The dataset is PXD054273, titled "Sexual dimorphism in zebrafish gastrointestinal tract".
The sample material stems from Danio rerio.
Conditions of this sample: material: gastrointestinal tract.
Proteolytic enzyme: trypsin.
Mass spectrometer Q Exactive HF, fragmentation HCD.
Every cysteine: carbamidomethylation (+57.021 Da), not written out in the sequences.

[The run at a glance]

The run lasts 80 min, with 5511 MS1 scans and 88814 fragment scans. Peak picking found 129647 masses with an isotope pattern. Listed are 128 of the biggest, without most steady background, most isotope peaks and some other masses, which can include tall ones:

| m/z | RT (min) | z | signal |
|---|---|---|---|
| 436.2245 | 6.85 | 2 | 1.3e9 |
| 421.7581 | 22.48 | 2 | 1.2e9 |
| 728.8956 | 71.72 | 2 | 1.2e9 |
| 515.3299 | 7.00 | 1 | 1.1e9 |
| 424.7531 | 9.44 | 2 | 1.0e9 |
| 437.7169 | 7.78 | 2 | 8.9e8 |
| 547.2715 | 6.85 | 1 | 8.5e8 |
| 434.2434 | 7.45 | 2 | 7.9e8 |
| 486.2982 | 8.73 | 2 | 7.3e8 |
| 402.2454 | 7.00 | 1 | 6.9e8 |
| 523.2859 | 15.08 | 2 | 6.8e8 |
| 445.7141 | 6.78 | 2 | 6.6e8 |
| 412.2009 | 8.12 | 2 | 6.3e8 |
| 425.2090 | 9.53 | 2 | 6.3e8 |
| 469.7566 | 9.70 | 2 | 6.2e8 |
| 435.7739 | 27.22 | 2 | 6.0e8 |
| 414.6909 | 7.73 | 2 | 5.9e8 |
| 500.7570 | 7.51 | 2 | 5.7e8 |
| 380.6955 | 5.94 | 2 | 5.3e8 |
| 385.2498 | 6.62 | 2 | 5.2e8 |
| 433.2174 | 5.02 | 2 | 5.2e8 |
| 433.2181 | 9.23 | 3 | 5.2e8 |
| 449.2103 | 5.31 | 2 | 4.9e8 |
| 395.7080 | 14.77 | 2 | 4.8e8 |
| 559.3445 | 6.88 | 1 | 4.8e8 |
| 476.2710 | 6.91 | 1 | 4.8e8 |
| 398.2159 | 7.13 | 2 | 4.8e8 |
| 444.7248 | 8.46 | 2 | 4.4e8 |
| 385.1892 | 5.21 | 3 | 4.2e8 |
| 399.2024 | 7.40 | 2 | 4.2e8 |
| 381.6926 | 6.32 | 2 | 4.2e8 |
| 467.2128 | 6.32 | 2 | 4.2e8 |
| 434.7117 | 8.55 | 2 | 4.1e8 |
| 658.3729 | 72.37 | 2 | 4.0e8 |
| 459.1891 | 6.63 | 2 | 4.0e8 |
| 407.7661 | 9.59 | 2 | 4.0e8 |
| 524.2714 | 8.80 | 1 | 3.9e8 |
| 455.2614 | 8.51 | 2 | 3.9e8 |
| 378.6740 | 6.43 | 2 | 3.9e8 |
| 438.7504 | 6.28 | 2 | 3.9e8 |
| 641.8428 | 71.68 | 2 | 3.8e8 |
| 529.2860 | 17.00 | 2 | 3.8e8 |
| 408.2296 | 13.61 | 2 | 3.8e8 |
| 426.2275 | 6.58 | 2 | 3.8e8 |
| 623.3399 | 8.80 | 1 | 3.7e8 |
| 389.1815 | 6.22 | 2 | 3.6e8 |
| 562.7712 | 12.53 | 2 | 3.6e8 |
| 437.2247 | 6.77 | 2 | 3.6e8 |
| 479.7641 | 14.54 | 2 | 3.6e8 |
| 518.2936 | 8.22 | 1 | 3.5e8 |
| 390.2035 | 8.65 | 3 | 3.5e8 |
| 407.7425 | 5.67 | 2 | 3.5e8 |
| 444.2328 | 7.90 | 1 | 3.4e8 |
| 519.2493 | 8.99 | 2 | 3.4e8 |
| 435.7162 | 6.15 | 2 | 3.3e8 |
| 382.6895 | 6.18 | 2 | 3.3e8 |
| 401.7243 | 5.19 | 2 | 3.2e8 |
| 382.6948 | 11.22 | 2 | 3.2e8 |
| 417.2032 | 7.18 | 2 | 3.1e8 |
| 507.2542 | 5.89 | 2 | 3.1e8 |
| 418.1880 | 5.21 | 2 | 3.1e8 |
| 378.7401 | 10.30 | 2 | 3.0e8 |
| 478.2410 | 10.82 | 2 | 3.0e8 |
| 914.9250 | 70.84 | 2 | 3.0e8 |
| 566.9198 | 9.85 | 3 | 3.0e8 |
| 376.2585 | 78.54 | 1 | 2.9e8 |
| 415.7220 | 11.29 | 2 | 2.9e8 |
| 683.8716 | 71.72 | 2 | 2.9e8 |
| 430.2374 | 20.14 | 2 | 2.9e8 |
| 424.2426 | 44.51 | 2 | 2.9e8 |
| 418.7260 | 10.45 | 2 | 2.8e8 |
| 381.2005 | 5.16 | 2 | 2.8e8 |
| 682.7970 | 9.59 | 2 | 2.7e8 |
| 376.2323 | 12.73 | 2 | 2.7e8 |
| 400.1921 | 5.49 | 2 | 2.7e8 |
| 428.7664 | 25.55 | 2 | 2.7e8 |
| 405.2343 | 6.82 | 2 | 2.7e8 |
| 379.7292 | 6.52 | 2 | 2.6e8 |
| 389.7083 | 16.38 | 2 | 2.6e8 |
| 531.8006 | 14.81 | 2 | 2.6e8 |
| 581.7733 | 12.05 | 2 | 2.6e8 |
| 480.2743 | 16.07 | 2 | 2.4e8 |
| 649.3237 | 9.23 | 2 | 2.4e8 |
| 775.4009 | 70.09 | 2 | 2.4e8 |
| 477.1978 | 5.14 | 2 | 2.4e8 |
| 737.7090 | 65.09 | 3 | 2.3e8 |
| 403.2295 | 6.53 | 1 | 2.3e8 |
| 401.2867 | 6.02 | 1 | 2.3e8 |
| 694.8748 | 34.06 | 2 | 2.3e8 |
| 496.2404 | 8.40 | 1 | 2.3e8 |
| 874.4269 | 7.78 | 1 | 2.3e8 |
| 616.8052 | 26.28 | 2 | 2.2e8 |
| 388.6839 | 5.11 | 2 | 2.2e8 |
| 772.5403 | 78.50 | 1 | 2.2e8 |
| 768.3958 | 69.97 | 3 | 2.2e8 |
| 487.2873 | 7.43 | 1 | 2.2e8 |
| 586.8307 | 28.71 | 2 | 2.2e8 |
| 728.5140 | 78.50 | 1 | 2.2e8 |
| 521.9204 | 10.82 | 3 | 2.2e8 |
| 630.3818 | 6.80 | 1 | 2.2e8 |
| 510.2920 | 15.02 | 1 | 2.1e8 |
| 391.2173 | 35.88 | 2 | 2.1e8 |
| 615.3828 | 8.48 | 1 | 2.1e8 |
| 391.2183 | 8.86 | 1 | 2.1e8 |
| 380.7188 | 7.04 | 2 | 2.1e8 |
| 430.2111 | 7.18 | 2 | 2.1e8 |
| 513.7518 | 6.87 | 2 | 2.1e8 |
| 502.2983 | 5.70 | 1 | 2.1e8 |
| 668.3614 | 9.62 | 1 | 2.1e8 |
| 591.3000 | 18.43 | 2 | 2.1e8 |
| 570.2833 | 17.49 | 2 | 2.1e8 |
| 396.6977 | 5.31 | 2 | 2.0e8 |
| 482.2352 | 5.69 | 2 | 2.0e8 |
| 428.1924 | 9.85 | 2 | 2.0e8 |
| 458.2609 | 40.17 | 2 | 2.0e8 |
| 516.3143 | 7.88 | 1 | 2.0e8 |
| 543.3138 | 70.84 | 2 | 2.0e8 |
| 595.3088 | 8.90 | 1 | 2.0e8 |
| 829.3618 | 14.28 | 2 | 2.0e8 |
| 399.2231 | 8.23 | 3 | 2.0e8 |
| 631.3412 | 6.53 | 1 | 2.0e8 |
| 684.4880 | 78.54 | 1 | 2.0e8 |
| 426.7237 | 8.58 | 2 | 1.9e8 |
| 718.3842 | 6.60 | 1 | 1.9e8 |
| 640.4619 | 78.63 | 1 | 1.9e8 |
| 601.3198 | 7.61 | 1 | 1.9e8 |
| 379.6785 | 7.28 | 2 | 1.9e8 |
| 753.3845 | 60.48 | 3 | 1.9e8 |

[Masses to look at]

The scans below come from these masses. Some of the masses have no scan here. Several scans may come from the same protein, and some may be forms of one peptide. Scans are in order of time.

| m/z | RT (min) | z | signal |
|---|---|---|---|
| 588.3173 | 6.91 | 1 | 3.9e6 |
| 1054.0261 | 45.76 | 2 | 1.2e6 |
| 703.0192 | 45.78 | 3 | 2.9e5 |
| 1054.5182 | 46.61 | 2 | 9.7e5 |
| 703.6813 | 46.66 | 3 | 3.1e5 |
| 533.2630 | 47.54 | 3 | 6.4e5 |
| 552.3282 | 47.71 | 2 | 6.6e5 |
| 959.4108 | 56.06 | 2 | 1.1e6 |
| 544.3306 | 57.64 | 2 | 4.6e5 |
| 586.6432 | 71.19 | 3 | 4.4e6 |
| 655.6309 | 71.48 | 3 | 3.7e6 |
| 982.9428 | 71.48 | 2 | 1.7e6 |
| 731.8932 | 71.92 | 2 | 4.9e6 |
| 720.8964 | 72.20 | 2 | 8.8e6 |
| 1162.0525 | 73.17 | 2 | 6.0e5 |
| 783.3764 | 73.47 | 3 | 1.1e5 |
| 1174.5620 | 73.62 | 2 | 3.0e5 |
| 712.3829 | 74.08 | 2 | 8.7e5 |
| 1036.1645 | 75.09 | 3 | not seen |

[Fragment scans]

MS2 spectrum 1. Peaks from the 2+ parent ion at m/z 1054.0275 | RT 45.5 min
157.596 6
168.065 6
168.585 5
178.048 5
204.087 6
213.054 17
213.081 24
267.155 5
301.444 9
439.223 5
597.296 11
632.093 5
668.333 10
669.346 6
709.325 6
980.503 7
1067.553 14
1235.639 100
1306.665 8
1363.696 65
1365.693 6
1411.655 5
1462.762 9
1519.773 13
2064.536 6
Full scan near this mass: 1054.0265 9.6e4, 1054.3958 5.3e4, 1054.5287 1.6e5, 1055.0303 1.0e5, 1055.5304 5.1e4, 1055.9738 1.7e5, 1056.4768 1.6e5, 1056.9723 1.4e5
Sequence: LSSADNGVGAPASGAALAGTYTR [fairly confident]
Annotation: y3 439.22; y5 597.30; y6 668.33; y10 980.50; y11 1067.55; y13 1235.64; y14 1306.67; y15 1363.70; y16 1462.76; y17 1519.77

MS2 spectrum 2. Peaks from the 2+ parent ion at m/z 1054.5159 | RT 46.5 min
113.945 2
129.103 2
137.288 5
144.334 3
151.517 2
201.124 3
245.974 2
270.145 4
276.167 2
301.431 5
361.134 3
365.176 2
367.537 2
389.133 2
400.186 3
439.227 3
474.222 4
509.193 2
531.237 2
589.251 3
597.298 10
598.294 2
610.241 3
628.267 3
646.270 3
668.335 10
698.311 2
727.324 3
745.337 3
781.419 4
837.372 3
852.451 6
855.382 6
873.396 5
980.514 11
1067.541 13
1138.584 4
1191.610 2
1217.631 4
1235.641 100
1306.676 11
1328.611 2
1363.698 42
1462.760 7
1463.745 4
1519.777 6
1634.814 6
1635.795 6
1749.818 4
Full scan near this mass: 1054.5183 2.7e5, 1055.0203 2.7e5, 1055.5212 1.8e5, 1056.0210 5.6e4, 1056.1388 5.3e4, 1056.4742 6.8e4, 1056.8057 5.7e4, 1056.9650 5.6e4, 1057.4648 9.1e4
Relative to scan 1, the neutral mass is about 0.98 Da heavier. Recurring here: that scan's y6, y10, y11, y13, y14, y15, y16 and y17.
Sequence: LSSADN(+0.98)GVGAPASGAALAGTYTR [confident]
Annotation: y2 276.17; y3 439.23; y5 597.30; y6 668.34; y7 781.42; y8 852.45; y10 980.51; y11 1067.54; y12 1138.58; y13 1235.64; y14 1306.68; y15 1363.70; y16 1462.76; y17 1519.78; y18 1634.81; b2 201.12; b5 474.22; b6 589.25; b7 646.27; b8 745.34; b10 873.40; y13-H2O 1217.63; b3-H2O 270.15; b8-H2O 727.32; b10-H2O 855.38; int SSAD 361.13; int SADN(+0.98) 389.13

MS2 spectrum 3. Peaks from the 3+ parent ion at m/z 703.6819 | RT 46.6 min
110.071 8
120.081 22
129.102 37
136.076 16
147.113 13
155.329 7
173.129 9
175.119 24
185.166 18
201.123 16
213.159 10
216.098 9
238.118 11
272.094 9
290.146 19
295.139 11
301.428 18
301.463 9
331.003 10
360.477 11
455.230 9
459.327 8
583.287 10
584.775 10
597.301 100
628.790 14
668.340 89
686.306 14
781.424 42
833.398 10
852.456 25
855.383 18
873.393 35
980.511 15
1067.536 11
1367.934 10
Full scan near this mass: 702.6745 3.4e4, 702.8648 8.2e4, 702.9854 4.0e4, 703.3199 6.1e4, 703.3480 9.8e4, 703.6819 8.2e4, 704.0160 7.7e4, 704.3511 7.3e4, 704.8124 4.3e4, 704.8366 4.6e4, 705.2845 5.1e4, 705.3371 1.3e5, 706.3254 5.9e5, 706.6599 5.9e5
Sequence: LSSADN(+0.98)GVGAPASGAALAGTYTR selected as M+1 [fairly confident]
Annotation: y1 175.12; y5 597.30; y6 668.34; y7 781.42; y8 852.46; y10 980.51; y11 1067.54; b2 201.12; b10 873.39; y5-H2O^2+ 290.15; b10-H2O 855.38; a2 173.13; int ASG 216.10; imm(Y) 136.08

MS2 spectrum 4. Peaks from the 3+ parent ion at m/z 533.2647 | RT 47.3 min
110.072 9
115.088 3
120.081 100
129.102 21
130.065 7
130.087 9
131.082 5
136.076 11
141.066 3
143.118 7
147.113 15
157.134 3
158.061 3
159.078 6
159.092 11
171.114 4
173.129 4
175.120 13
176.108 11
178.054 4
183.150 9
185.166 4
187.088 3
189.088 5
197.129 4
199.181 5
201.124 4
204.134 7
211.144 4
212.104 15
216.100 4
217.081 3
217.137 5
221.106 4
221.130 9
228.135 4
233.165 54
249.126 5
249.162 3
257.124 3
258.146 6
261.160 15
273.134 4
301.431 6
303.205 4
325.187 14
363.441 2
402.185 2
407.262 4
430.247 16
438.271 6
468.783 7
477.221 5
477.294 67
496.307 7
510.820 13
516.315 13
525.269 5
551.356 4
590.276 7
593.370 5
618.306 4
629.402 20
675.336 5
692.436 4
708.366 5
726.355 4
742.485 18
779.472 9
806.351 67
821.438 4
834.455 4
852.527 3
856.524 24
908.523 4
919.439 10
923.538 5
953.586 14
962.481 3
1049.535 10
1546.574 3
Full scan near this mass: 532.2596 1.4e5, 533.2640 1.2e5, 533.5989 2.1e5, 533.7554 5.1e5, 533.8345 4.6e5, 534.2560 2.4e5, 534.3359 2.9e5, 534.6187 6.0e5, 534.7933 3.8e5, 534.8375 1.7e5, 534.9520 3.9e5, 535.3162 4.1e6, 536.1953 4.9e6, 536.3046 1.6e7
Sequence: FTNWSQYRPDVGK [fairly confident]
Annotation: y1 147.11; y2 204.13; y3 303.21; y5^2+ 258.15; y7 834.46; y9 1049.54; y9^2+ 525.27; y10^2+ 618.31; y11^2+ 675.34; b2 249.13; y1-H2O 129.10; y1-NH3 130.09; a2 221.13; imm(F) 120.08; imm(Y) 136.08; imm(W) 159.09

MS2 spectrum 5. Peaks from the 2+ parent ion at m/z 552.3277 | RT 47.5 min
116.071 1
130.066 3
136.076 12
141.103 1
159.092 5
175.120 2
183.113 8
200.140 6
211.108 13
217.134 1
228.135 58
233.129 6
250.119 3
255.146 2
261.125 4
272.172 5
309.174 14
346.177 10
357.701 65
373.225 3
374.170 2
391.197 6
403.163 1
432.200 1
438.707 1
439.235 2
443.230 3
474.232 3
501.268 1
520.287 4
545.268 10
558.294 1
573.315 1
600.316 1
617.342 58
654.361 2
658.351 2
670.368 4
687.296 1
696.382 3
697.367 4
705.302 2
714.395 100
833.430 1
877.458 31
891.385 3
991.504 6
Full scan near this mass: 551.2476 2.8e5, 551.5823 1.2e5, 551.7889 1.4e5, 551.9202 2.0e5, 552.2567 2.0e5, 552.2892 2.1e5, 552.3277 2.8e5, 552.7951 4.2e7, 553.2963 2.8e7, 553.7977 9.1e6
Sequence: LM(+15.99)LTAAVAAVK [tentative]
Annotation: b2 261.13; b6 617.34; a2 233.13
Probable co-eluting peptide: LNYPPFTPR (2+, m/z 552.80): y1 175.12; b2 228.14; y2 272.17; b3 391.20; y4 520.29; y6 714.40; y7 877.46; y8 991.50

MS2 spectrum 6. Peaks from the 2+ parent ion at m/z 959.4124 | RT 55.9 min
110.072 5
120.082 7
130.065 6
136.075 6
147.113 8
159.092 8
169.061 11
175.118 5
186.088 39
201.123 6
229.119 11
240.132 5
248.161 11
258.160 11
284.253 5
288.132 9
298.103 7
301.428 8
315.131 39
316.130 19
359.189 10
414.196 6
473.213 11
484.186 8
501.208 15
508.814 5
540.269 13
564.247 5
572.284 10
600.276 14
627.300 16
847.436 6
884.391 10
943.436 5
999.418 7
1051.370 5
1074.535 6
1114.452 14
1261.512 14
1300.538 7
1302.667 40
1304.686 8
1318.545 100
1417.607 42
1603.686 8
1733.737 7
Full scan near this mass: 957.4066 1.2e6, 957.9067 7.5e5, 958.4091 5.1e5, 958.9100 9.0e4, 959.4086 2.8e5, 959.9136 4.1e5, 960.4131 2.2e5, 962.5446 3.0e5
Sequence: GQEWVGFDDQESYETK [confident]
Annotation: y1 147.11; y2 248.16; y4 540.27; y5 627.30; y7 884.39; y8 999.42; y9 1114.45; y10 1261.51; y11 1318.55; y12 1417.61; y13 1603.69; b2 186.09; b3 315.13; b4 501.21; b5 600.28; y3-H2O 359.19; y11-H2O 1300.54; b2-NH3 169.06; b3-NH3 298.10; b4-NH3 484.19; a4 473.21; a5 572.28; int EW-CO 288.13; int EW 316.13; imm(F) 120.08; imm(Y) 136.08; imm(W) 159.09

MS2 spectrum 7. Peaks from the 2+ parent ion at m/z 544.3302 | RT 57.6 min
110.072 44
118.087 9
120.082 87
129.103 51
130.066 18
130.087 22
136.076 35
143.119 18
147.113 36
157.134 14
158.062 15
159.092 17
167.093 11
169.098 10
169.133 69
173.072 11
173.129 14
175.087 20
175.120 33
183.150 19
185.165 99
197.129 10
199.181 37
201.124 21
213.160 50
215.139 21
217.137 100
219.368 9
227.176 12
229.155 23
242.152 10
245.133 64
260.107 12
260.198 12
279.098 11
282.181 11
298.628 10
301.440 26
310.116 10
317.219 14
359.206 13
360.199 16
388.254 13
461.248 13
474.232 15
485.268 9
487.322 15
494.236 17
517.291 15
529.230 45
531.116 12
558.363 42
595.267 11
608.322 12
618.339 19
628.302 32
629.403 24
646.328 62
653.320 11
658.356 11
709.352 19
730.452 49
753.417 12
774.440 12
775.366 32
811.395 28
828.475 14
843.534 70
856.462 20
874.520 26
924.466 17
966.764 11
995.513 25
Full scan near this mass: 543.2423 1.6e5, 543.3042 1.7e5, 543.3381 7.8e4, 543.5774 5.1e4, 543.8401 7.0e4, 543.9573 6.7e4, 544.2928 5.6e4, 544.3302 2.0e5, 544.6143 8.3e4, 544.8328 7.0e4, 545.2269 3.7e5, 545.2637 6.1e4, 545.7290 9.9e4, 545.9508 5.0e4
Sequence: LMLTAAVAAVK [confident]
Annotation: y1 147.11; y3 317.22; y4 388.25; y5 487.32; y6 558.36; y7 629.40; y8 730.45; y9 843.53; b2 245.13; y1-H2O 129.10; y1-NH3 130.09; y2-NH3 229.16; a2 217.14; int AAV 242.15

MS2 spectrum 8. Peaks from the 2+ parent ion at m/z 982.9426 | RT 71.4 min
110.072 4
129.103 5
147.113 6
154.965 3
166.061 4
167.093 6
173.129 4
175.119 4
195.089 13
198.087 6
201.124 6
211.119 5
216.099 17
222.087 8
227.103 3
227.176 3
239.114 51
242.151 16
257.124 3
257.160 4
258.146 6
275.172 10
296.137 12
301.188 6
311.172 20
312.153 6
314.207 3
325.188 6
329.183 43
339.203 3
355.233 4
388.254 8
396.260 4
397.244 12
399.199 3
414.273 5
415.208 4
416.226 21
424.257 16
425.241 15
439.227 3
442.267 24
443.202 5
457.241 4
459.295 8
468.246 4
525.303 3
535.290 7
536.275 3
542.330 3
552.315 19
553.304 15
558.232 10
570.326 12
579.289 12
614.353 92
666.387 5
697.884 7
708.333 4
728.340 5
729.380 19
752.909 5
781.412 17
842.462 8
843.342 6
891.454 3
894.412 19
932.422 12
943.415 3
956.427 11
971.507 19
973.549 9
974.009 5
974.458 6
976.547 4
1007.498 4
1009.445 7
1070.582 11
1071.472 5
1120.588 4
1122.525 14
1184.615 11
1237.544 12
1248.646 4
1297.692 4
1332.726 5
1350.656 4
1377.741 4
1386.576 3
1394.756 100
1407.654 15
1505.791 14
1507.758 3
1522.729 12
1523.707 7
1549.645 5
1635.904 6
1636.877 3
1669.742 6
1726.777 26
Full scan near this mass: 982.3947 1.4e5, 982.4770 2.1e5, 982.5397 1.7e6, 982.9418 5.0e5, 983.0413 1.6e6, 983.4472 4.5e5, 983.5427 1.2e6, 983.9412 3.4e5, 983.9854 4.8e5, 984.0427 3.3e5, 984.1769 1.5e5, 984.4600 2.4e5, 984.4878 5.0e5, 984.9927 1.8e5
Sequence: THGFDGLDLDWEYPGSR [confident]
Annotation: y1 175.12; y4 416.23; y5 579.29; y6 708.33; y7 894.41; y8 1009.45; y9 1122.53; y10 1237.54; y12 1407.65; y14 1669.74; y15 1726.78; y16^2+ 932.42; b2 239.11; b3 296.14; b4 443.20; b5 558.23; b7 728.34; b10 1071.47; b13 1549.65; y4-NH3 399.20; a2 211.12; a4 415.21; imm(H) 110.07

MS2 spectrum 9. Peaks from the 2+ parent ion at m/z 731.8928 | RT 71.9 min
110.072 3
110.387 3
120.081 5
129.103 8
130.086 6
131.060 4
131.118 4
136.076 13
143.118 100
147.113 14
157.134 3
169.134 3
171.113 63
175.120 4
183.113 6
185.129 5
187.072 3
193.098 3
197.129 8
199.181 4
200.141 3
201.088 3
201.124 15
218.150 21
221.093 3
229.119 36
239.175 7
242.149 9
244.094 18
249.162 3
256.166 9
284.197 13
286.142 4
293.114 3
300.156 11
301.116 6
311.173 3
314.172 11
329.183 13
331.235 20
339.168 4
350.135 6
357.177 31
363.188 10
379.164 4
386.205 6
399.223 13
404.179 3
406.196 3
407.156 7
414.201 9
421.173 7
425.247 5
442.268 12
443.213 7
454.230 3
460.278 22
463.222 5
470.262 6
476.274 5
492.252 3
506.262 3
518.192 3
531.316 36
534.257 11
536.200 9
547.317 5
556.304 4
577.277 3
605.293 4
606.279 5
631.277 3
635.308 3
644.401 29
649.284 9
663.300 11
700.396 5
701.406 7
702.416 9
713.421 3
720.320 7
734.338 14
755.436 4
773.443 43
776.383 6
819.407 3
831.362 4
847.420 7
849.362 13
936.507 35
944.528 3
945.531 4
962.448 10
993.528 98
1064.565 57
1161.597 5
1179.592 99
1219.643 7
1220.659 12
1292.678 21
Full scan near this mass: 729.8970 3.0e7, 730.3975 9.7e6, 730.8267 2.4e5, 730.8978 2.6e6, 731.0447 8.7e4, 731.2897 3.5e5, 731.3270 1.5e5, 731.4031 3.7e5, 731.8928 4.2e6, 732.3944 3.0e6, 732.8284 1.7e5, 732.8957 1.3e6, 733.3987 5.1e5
Sequence: GIIDAGYEIAEIAK [confident]
Annotation: y1 147.11; y2 218.15; y3 331.24; y4 460.28; y5 531.32; y6 644.40; y7 773.44; y8 936.51; y9 993.53; y10 1064.57; y11 1179.59; y12 1292.68; b2 171.11; b3 284.20; b4 399.22; b5 470.26; y1-H2O 129.10; y1-NH3 130.09; y2-H2O 200.14; y2-NH3 201.12; y4-H2O 442.27; y7-H2O 755.44; a2 143.12; int IA-CO 157.13; int IA 185.13; int DA 187.07; int GY-CO 193.10; int AE 201.09; int GY 221.09; int ID 229.12; int DAG 244.09; int YE 293.11; int IDA 300.16; int EIA 314.17; int GYE 350.14; int IDAG 357.18; int YEI 406.20; int DAGY 407.16; int AGYE 421.17; int EIAE 443.21; int GYEI 463.22; imm(Y) 136.08

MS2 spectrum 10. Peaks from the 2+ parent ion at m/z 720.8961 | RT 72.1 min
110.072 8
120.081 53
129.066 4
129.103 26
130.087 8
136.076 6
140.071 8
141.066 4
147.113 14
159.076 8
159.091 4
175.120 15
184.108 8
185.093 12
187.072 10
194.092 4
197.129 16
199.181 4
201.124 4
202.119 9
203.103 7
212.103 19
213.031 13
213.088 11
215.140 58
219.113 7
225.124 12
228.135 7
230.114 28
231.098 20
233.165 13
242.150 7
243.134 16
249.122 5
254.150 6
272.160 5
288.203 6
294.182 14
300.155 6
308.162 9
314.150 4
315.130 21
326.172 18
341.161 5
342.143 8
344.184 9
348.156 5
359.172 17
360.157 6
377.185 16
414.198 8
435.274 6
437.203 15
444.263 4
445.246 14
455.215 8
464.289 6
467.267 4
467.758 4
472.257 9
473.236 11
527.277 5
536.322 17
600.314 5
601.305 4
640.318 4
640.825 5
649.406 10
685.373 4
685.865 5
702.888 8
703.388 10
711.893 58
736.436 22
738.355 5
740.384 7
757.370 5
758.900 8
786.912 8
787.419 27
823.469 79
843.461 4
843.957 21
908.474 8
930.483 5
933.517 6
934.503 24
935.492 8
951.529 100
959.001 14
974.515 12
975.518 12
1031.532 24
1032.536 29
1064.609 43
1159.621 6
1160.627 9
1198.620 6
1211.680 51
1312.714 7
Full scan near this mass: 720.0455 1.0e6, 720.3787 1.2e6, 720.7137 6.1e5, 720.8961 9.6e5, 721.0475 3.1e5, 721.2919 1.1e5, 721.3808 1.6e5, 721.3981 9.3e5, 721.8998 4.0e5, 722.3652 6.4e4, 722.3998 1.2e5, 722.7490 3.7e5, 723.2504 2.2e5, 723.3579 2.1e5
Sequence: QTFIQSSITFLR [confident]
Annotation: y1 175.12; y2 288.20; y3 435.27; y4 536.32; y5 649.41; y6 736.44; y7 823.47; y8 951.53; y9 1064.61; y10 1211.68; y11 1312.71; b2 230.11; b3 377.19; y8-H2O 933.52; y8-NH3 934.50; y8-H2O^2+ 467.27; y8-NH3^2+ 467.76; b2-H2O 212.10; b2-NH3 213.09; b3-H2O 359.17; b3-NH3 360.16; b4-H2O 472.26; b4-NH3 473.24; b5-H2O 600.31; b5-NH3 601.31; a2 202.12; p-H2O^2+ 711.89; int IT-H2O 197.13; int SI 201.12; int IT 215.14; int IQ 242.15; int TF 249.12; imm(F) 120.08

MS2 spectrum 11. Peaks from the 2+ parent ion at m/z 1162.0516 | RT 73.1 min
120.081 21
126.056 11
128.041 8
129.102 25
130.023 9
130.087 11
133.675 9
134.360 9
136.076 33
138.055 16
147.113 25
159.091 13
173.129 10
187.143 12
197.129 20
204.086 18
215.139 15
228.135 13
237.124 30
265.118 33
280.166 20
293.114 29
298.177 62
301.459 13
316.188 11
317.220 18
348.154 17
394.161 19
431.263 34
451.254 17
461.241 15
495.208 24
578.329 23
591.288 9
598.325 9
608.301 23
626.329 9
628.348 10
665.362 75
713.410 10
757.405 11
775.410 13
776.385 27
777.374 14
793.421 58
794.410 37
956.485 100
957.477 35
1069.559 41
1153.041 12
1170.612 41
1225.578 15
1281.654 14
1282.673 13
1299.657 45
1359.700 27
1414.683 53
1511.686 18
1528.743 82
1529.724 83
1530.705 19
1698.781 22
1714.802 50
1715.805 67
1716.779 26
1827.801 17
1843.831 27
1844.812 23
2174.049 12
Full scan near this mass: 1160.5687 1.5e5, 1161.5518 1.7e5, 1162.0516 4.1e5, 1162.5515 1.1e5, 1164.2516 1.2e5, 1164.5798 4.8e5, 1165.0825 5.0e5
Sequence: LTTYEWNDETLYQSFNGLK selected as M+1 [confident]
Annotation: y1 147.11; y3 317.22; y4 431.26; y5 578.33; y6 665.36; y7 793.42; y8 956.49; y9 1069.56; y10 1170.61; y11 1299.66; y12 1414.68; y13 1528.74; y14 1714.80; y15 1843.83; b2 215.14; b3 316.19; b5 608.30; y1-H2O 129.10; y1-NH3 130.09; y7-H2O 775.41; y7-NH3 776.39; y11-H2O 1281.65; b2-H2O 197.13; b3-H2O 298.18; b4-H2O 461.24; b12-H2O 1511.69; a2 187.14; p-NH3^2+ 1153.04; int TY-CO 237.12; int TY 265.12; int YE 293.11; int TYE 394.16; int TTYE 495.21; imm(F) 120.08; imm(Y) 136.08; imm(W) 159.09; y14 13C 1715.81

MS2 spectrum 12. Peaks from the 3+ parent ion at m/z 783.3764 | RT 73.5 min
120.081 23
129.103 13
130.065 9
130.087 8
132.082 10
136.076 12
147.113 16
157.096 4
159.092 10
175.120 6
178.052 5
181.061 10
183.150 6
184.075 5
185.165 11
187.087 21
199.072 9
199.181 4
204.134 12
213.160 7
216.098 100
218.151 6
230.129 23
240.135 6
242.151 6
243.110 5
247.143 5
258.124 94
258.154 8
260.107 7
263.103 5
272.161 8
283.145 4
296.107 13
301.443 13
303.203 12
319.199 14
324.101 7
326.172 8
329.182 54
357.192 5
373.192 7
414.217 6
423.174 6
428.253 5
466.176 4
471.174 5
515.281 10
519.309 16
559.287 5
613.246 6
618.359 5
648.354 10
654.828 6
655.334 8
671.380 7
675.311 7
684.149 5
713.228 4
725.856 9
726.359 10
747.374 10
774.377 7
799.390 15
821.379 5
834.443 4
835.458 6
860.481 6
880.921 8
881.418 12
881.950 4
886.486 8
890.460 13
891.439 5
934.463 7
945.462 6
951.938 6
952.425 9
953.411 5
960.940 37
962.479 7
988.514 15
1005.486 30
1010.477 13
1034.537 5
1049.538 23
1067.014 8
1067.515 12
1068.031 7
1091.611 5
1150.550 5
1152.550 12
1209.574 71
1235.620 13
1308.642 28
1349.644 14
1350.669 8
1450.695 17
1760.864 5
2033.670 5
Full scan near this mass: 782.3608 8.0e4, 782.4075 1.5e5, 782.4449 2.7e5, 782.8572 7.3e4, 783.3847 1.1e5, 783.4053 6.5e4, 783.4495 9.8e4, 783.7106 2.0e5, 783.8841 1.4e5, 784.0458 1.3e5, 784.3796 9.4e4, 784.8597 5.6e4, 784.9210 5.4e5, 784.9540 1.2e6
Compared with scan 4, the neutral mass is about 750.34 Da heavier. Shared peaks include scan 4's y1, y2, y3, y7 and y9.
Sequence: SQLVCYFTNWSQYRPDVGK [confident]
Annotation: y1 147.11; y2 204.13; y3 303.20; y5 515.28; y6 671.38; y7 834.44; y9 1049.54; y10 1235.62; y11 1349.64; y12 1450.70; y12^2+ 725.86; y13^2+ 799.39; y14 1760.86; y14^2+ 880.92; y15^2+ 960.94; y16^2+ 1010.48; y17^2+ 1067.01; b2 216.10; b3 329.18; b4 428.25; y1-H2O 129.10; y1-NH3 130.09; y15-H2O^2+ 951.94; y15-NH3^2+ 952.43; b2-NH3 199.07; int LVC 373.19; imm(F) 120.08; imm(Y) 136.08; imm(W) 159.09; y12^2+ 13C 726.36; y14^2+ 13C 881.42; y17^2+ 13C 1067.52

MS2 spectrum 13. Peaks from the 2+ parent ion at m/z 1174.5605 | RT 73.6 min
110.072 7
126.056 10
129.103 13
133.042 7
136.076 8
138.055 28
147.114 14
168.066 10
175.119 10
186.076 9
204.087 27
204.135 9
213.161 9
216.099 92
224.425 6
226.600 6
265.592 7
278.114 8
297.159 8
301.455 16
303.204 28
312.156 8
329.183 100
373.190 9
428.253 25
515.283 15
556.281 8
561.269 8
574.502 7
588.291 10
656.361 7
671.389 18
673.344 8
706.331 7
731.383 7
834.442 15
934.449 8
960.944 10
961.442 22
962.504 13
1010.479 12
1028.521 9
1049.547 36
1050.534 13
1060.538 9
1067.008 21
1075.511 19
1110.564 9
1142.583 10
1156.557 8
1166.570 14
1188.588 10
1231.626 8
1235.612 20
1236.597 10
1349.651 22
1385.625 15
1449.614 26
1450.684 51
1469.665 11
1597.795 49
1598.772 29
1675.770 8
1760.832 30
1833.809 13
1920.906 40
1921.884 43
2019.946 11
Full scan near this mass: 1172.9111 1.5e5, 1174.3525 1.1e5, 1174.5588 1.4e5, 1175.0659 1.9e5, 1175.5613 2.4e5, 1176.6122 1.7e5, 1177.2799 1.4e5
The same neutral mass as scan 12, in a different charge state and at about the same time. Shared peaks include scan 12's y9, y10, y11, y12, y14, y15^2+, y16^2+ and y17^2+.
Sequence: SQLVCYFTNWSQYRPDVGK [confident]
Annotation: y1 147.11; y2 204.14; y3 303.20; y5 515.28; y6 671.39; y7 834.44; y8 962.50; y9 1049.55; y10 1235.61; y11 1349.65; y12 1450.68; y13 1597.80; y14 1760.83; y15 1920.91; y15^2+ 960.94; y16 2019.95; y16^2+ 1010.48; y17^2+ 1067.01; b2 216.10; b3 329.18; b4 428.25; b5 588.29; b14 1833.81; y1-H2O 129.10; b3-NH3 312.16; int LV 213.16; int LVC 373.19; imm(C(cam)) 133.04; imm(Y) 136.08; y15^2+ 13C 961.44

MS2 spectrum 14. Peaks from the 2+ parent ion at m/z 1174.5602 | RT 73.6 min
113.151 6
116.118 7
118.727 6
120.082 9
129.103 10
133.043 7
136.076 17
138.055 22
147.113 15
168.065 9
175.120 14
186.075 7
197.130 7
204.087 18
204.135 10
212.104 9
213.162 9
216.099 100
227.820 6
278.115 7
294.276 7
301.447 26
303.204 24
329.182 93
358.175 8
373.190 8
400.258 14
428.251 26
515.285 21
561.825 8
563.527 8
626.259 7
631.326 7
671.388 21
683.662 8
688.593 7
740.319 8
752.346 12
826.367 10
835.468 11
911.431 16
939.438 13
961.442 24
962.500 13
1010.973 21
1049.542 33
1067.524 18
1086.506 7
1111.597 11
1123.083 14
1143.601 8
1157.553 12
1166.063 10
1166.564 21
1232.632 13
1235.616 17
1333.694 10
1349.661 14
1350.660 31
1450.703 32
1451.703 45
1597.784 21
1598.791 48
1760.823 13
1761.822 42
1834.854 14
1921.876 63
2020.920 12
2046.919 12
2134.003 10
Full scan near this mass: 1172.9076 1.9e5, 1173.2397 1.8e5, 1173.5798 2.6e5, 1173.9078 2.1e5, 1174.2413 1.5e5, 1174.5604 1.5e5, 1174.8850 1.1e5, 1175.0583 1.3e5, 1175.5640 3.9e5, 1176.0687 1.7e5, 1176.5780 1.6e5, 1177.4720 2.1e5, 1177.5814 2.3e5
Same precursor as scan 13 and at about the same time. The peaks in common include scan 13's y6, y8, y9, y10, y11, y12, y13 and y14.
Sequence: SQLVCYFTNWSQYRPDVGK [confident]
Annotation: y1 147.11; y2 204.14; y3 303.20; y5 515.29; y6 671.39; y8 962.50; y9 1049.54; y10 1235.62; y11 1349.66; y12 1450.70; y13 1597.78; y14 1760.82; b2 216.10; b3 329.18; b4 428.25; y1-H2O 129.10; a4 400.26; p-NH3^2+ 1166.06; int LVC 373.19; imm(F) 120.08; imm(C(cam)) 133.04; imm(Y) 136.08; p-NH3^2+ 13C 1166.56; y12 13C 1451.70

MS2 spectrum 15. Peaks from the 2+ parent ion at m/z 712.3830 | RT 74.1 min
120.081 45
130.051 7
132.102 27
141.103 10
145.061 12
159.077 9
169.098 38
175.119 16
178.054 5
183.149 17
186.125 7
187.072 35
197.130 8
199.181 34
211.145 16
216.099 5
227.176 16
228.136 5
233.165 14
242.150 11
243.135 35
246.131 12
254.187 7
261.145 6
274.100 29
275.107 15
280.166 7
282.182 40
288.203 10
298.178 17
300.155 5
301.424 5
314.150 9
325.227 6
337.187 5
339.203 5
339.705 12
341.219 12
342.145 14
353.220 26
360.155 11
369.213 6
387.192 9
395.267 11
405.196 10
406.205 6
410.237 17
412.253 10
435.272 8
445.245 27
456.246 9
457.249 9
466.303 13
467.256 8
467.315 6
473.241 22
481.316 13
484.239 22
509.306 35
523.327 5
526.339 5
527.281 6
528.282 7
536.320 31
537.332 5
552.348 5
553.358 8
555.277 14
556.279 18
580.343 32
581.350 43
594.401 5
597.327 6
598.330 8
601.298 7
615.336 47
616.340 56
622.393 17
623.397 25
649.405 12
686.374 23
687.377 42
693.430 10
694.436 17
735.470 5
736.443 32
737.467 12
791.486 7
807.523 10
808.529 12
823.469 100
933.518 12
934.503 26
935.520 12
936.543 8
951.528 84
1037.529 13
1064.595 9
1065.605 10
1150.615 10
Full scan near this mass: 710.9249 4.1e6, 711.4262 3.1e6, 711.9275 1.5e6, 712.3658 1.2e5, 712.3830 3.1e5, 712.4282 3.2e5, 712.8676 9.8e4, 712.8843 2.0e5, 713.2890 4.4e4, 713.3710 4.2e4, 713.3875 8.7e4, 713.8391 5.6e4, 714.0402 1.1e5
Relative to scan 10, the neutral mass is about 17.03 Da lighter. The peaks in common include that scan's y1, y2, y3, y4, y5, y6, y7 and y8. Moved by the same mass: scan 10's b3 to 360.16.
Sequence: (-17.03)-QTFIQSSITFLR [confident]
Annotation: y1 175.12; y2 288.20; y3 435.27; y4 536.32; y5 649.41; y6 736.44; y7 823.47; y8 951.53; b3 360.16; b4 473.24; b5 601.30; y8-H2O 933.52; y8-NH3 934.50; b3-H2O 342.15; a4 445.25; imm(F) 120.08

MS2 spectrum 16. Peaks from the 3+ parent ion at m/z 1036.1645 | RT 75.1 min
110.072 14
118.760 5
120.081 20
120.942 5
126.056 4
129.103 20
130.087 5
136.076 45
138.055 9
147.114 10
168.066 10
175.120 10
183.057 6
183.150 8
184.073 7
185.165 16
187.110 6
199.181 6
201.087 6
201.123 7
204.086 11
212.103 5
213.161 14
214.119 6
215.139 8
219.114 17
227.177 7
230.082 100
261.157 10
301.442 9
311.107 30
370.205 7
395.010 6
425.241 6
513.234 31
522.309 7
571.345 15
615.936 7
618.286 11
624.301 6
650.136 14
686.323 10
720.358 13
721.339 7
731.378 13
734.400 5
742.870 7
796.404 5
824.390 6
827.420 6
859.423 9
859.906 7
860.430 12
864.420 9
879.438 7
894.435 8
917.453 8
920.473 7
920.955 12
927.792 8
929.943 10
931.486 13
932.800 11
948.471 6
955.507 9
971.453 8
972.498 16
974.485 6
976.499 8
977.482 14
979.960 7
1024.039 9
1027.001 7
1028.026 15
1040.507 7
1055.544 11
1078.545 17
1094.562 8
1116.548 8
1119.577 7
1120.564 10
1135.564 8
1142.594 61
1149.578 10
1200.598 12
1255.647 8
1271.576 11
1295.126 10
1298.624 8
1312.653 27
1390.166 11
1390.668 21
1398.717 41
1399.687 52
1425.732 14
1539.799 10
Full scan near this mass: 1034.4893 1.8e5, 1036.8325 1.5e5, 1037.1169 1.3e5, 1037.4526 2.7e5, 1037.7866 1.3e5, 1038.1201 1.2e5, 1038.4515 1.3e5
Sequence: YM(+15.99)PSNVDPHLCTHLIYAFSIINNENK [fairly confident]
Annotation: y1 147.11; y2 261.16; y5 618.29; y6 731.38; y8 931.49; y9 1078.55; y10 1149.58; y11 1312.65; y12 1425.73; y19^2+ 1142.59; y24^2+ 1398.72; y24^3+ 932.80; b2 311.11; y1-H2O 129.10; y1-NH3 130.09; y7-NH3 827.42; y24-NH3^2+ 1390.17; int PSNVD 513.23; imm(H) 110.07; imm(F) 120.08; imm(Y) 136.08; y24-NH3^2+ 13C 1390.67

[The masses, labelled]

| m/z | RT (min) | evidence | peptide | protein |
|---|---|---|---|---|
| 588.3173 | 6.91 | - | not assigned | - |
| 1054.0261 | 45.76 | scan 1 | LSSADNGVGAPASGAALAGTYTR | a variant or close relative of chia.6 |
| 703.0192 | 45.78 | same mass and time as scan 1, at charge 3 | LSSADNGVGAPASGAALAGTYTR | a variant or close relative of chia.6 |
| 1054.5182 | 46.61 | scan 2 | LSSADN(+0.98)GVGAPASGAALAGTYTR | a variant or close relative of chia.6 |
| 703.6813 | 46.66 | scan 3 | LSSADN(+0.98)GVGAPASGAALAGTYTR selected as M+1 | a variant or close relative of chia.6 |
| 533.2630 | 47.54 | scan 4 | FTNWSQYRPDVGK | chia.6 |
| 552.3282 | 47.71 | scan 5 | LM(+15.99)LTAAVAAVK (uncertain) | a variant or close relative of chia.6, if the peptide is right |
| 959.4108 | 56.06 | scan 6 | GQEWVGFDDQESYETK | a variant or close relative of chia.6 |
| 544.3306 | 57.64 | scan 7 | LMLTAAVAAVK | a variant or close relative of chia.6 |
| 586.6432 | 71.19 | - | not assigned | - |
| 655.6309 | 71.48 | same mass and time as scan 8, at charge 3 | THGFDGLDLDWEYPGSR | chia.6 |
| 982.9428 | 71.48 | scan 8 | THGFDGLDLDWEYPGSR | chia.6 |
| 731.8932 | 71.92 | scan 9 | GIIDAGYEIAEIAK | a variant or close relative of chia.6 |
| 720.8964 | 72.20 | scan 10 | QTFIQSSITFLR | chia.6 |
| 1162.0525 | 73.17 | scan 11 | LTTYEWNDETLYQSFNGLK selected as M+1 | chia.6 |
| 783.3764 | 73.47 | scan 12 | SQLVCYFTNWSQYRPDVGK | chia.6 |
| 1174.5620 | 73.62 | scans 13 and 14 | SQLVCYFTNWSQYRPDVGK | chia.6 |
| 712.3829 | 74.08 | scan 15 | (-17.03)-QTFIQSSITFLR | chia.6 |
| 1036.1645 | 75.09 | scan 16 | YM(+15.99)PSNVDPHLCTHLIYAFSIINNENK | chia.6 |

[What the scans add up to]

- Scans 1, 2, 3, 4, 6, 7, 8, 9, 10, 11, 12, 13, 14, 15 and 16: 10 peptides of chitinase (chia.6, F1QJL0) or of its close relatives. Scan 5 may belong here too.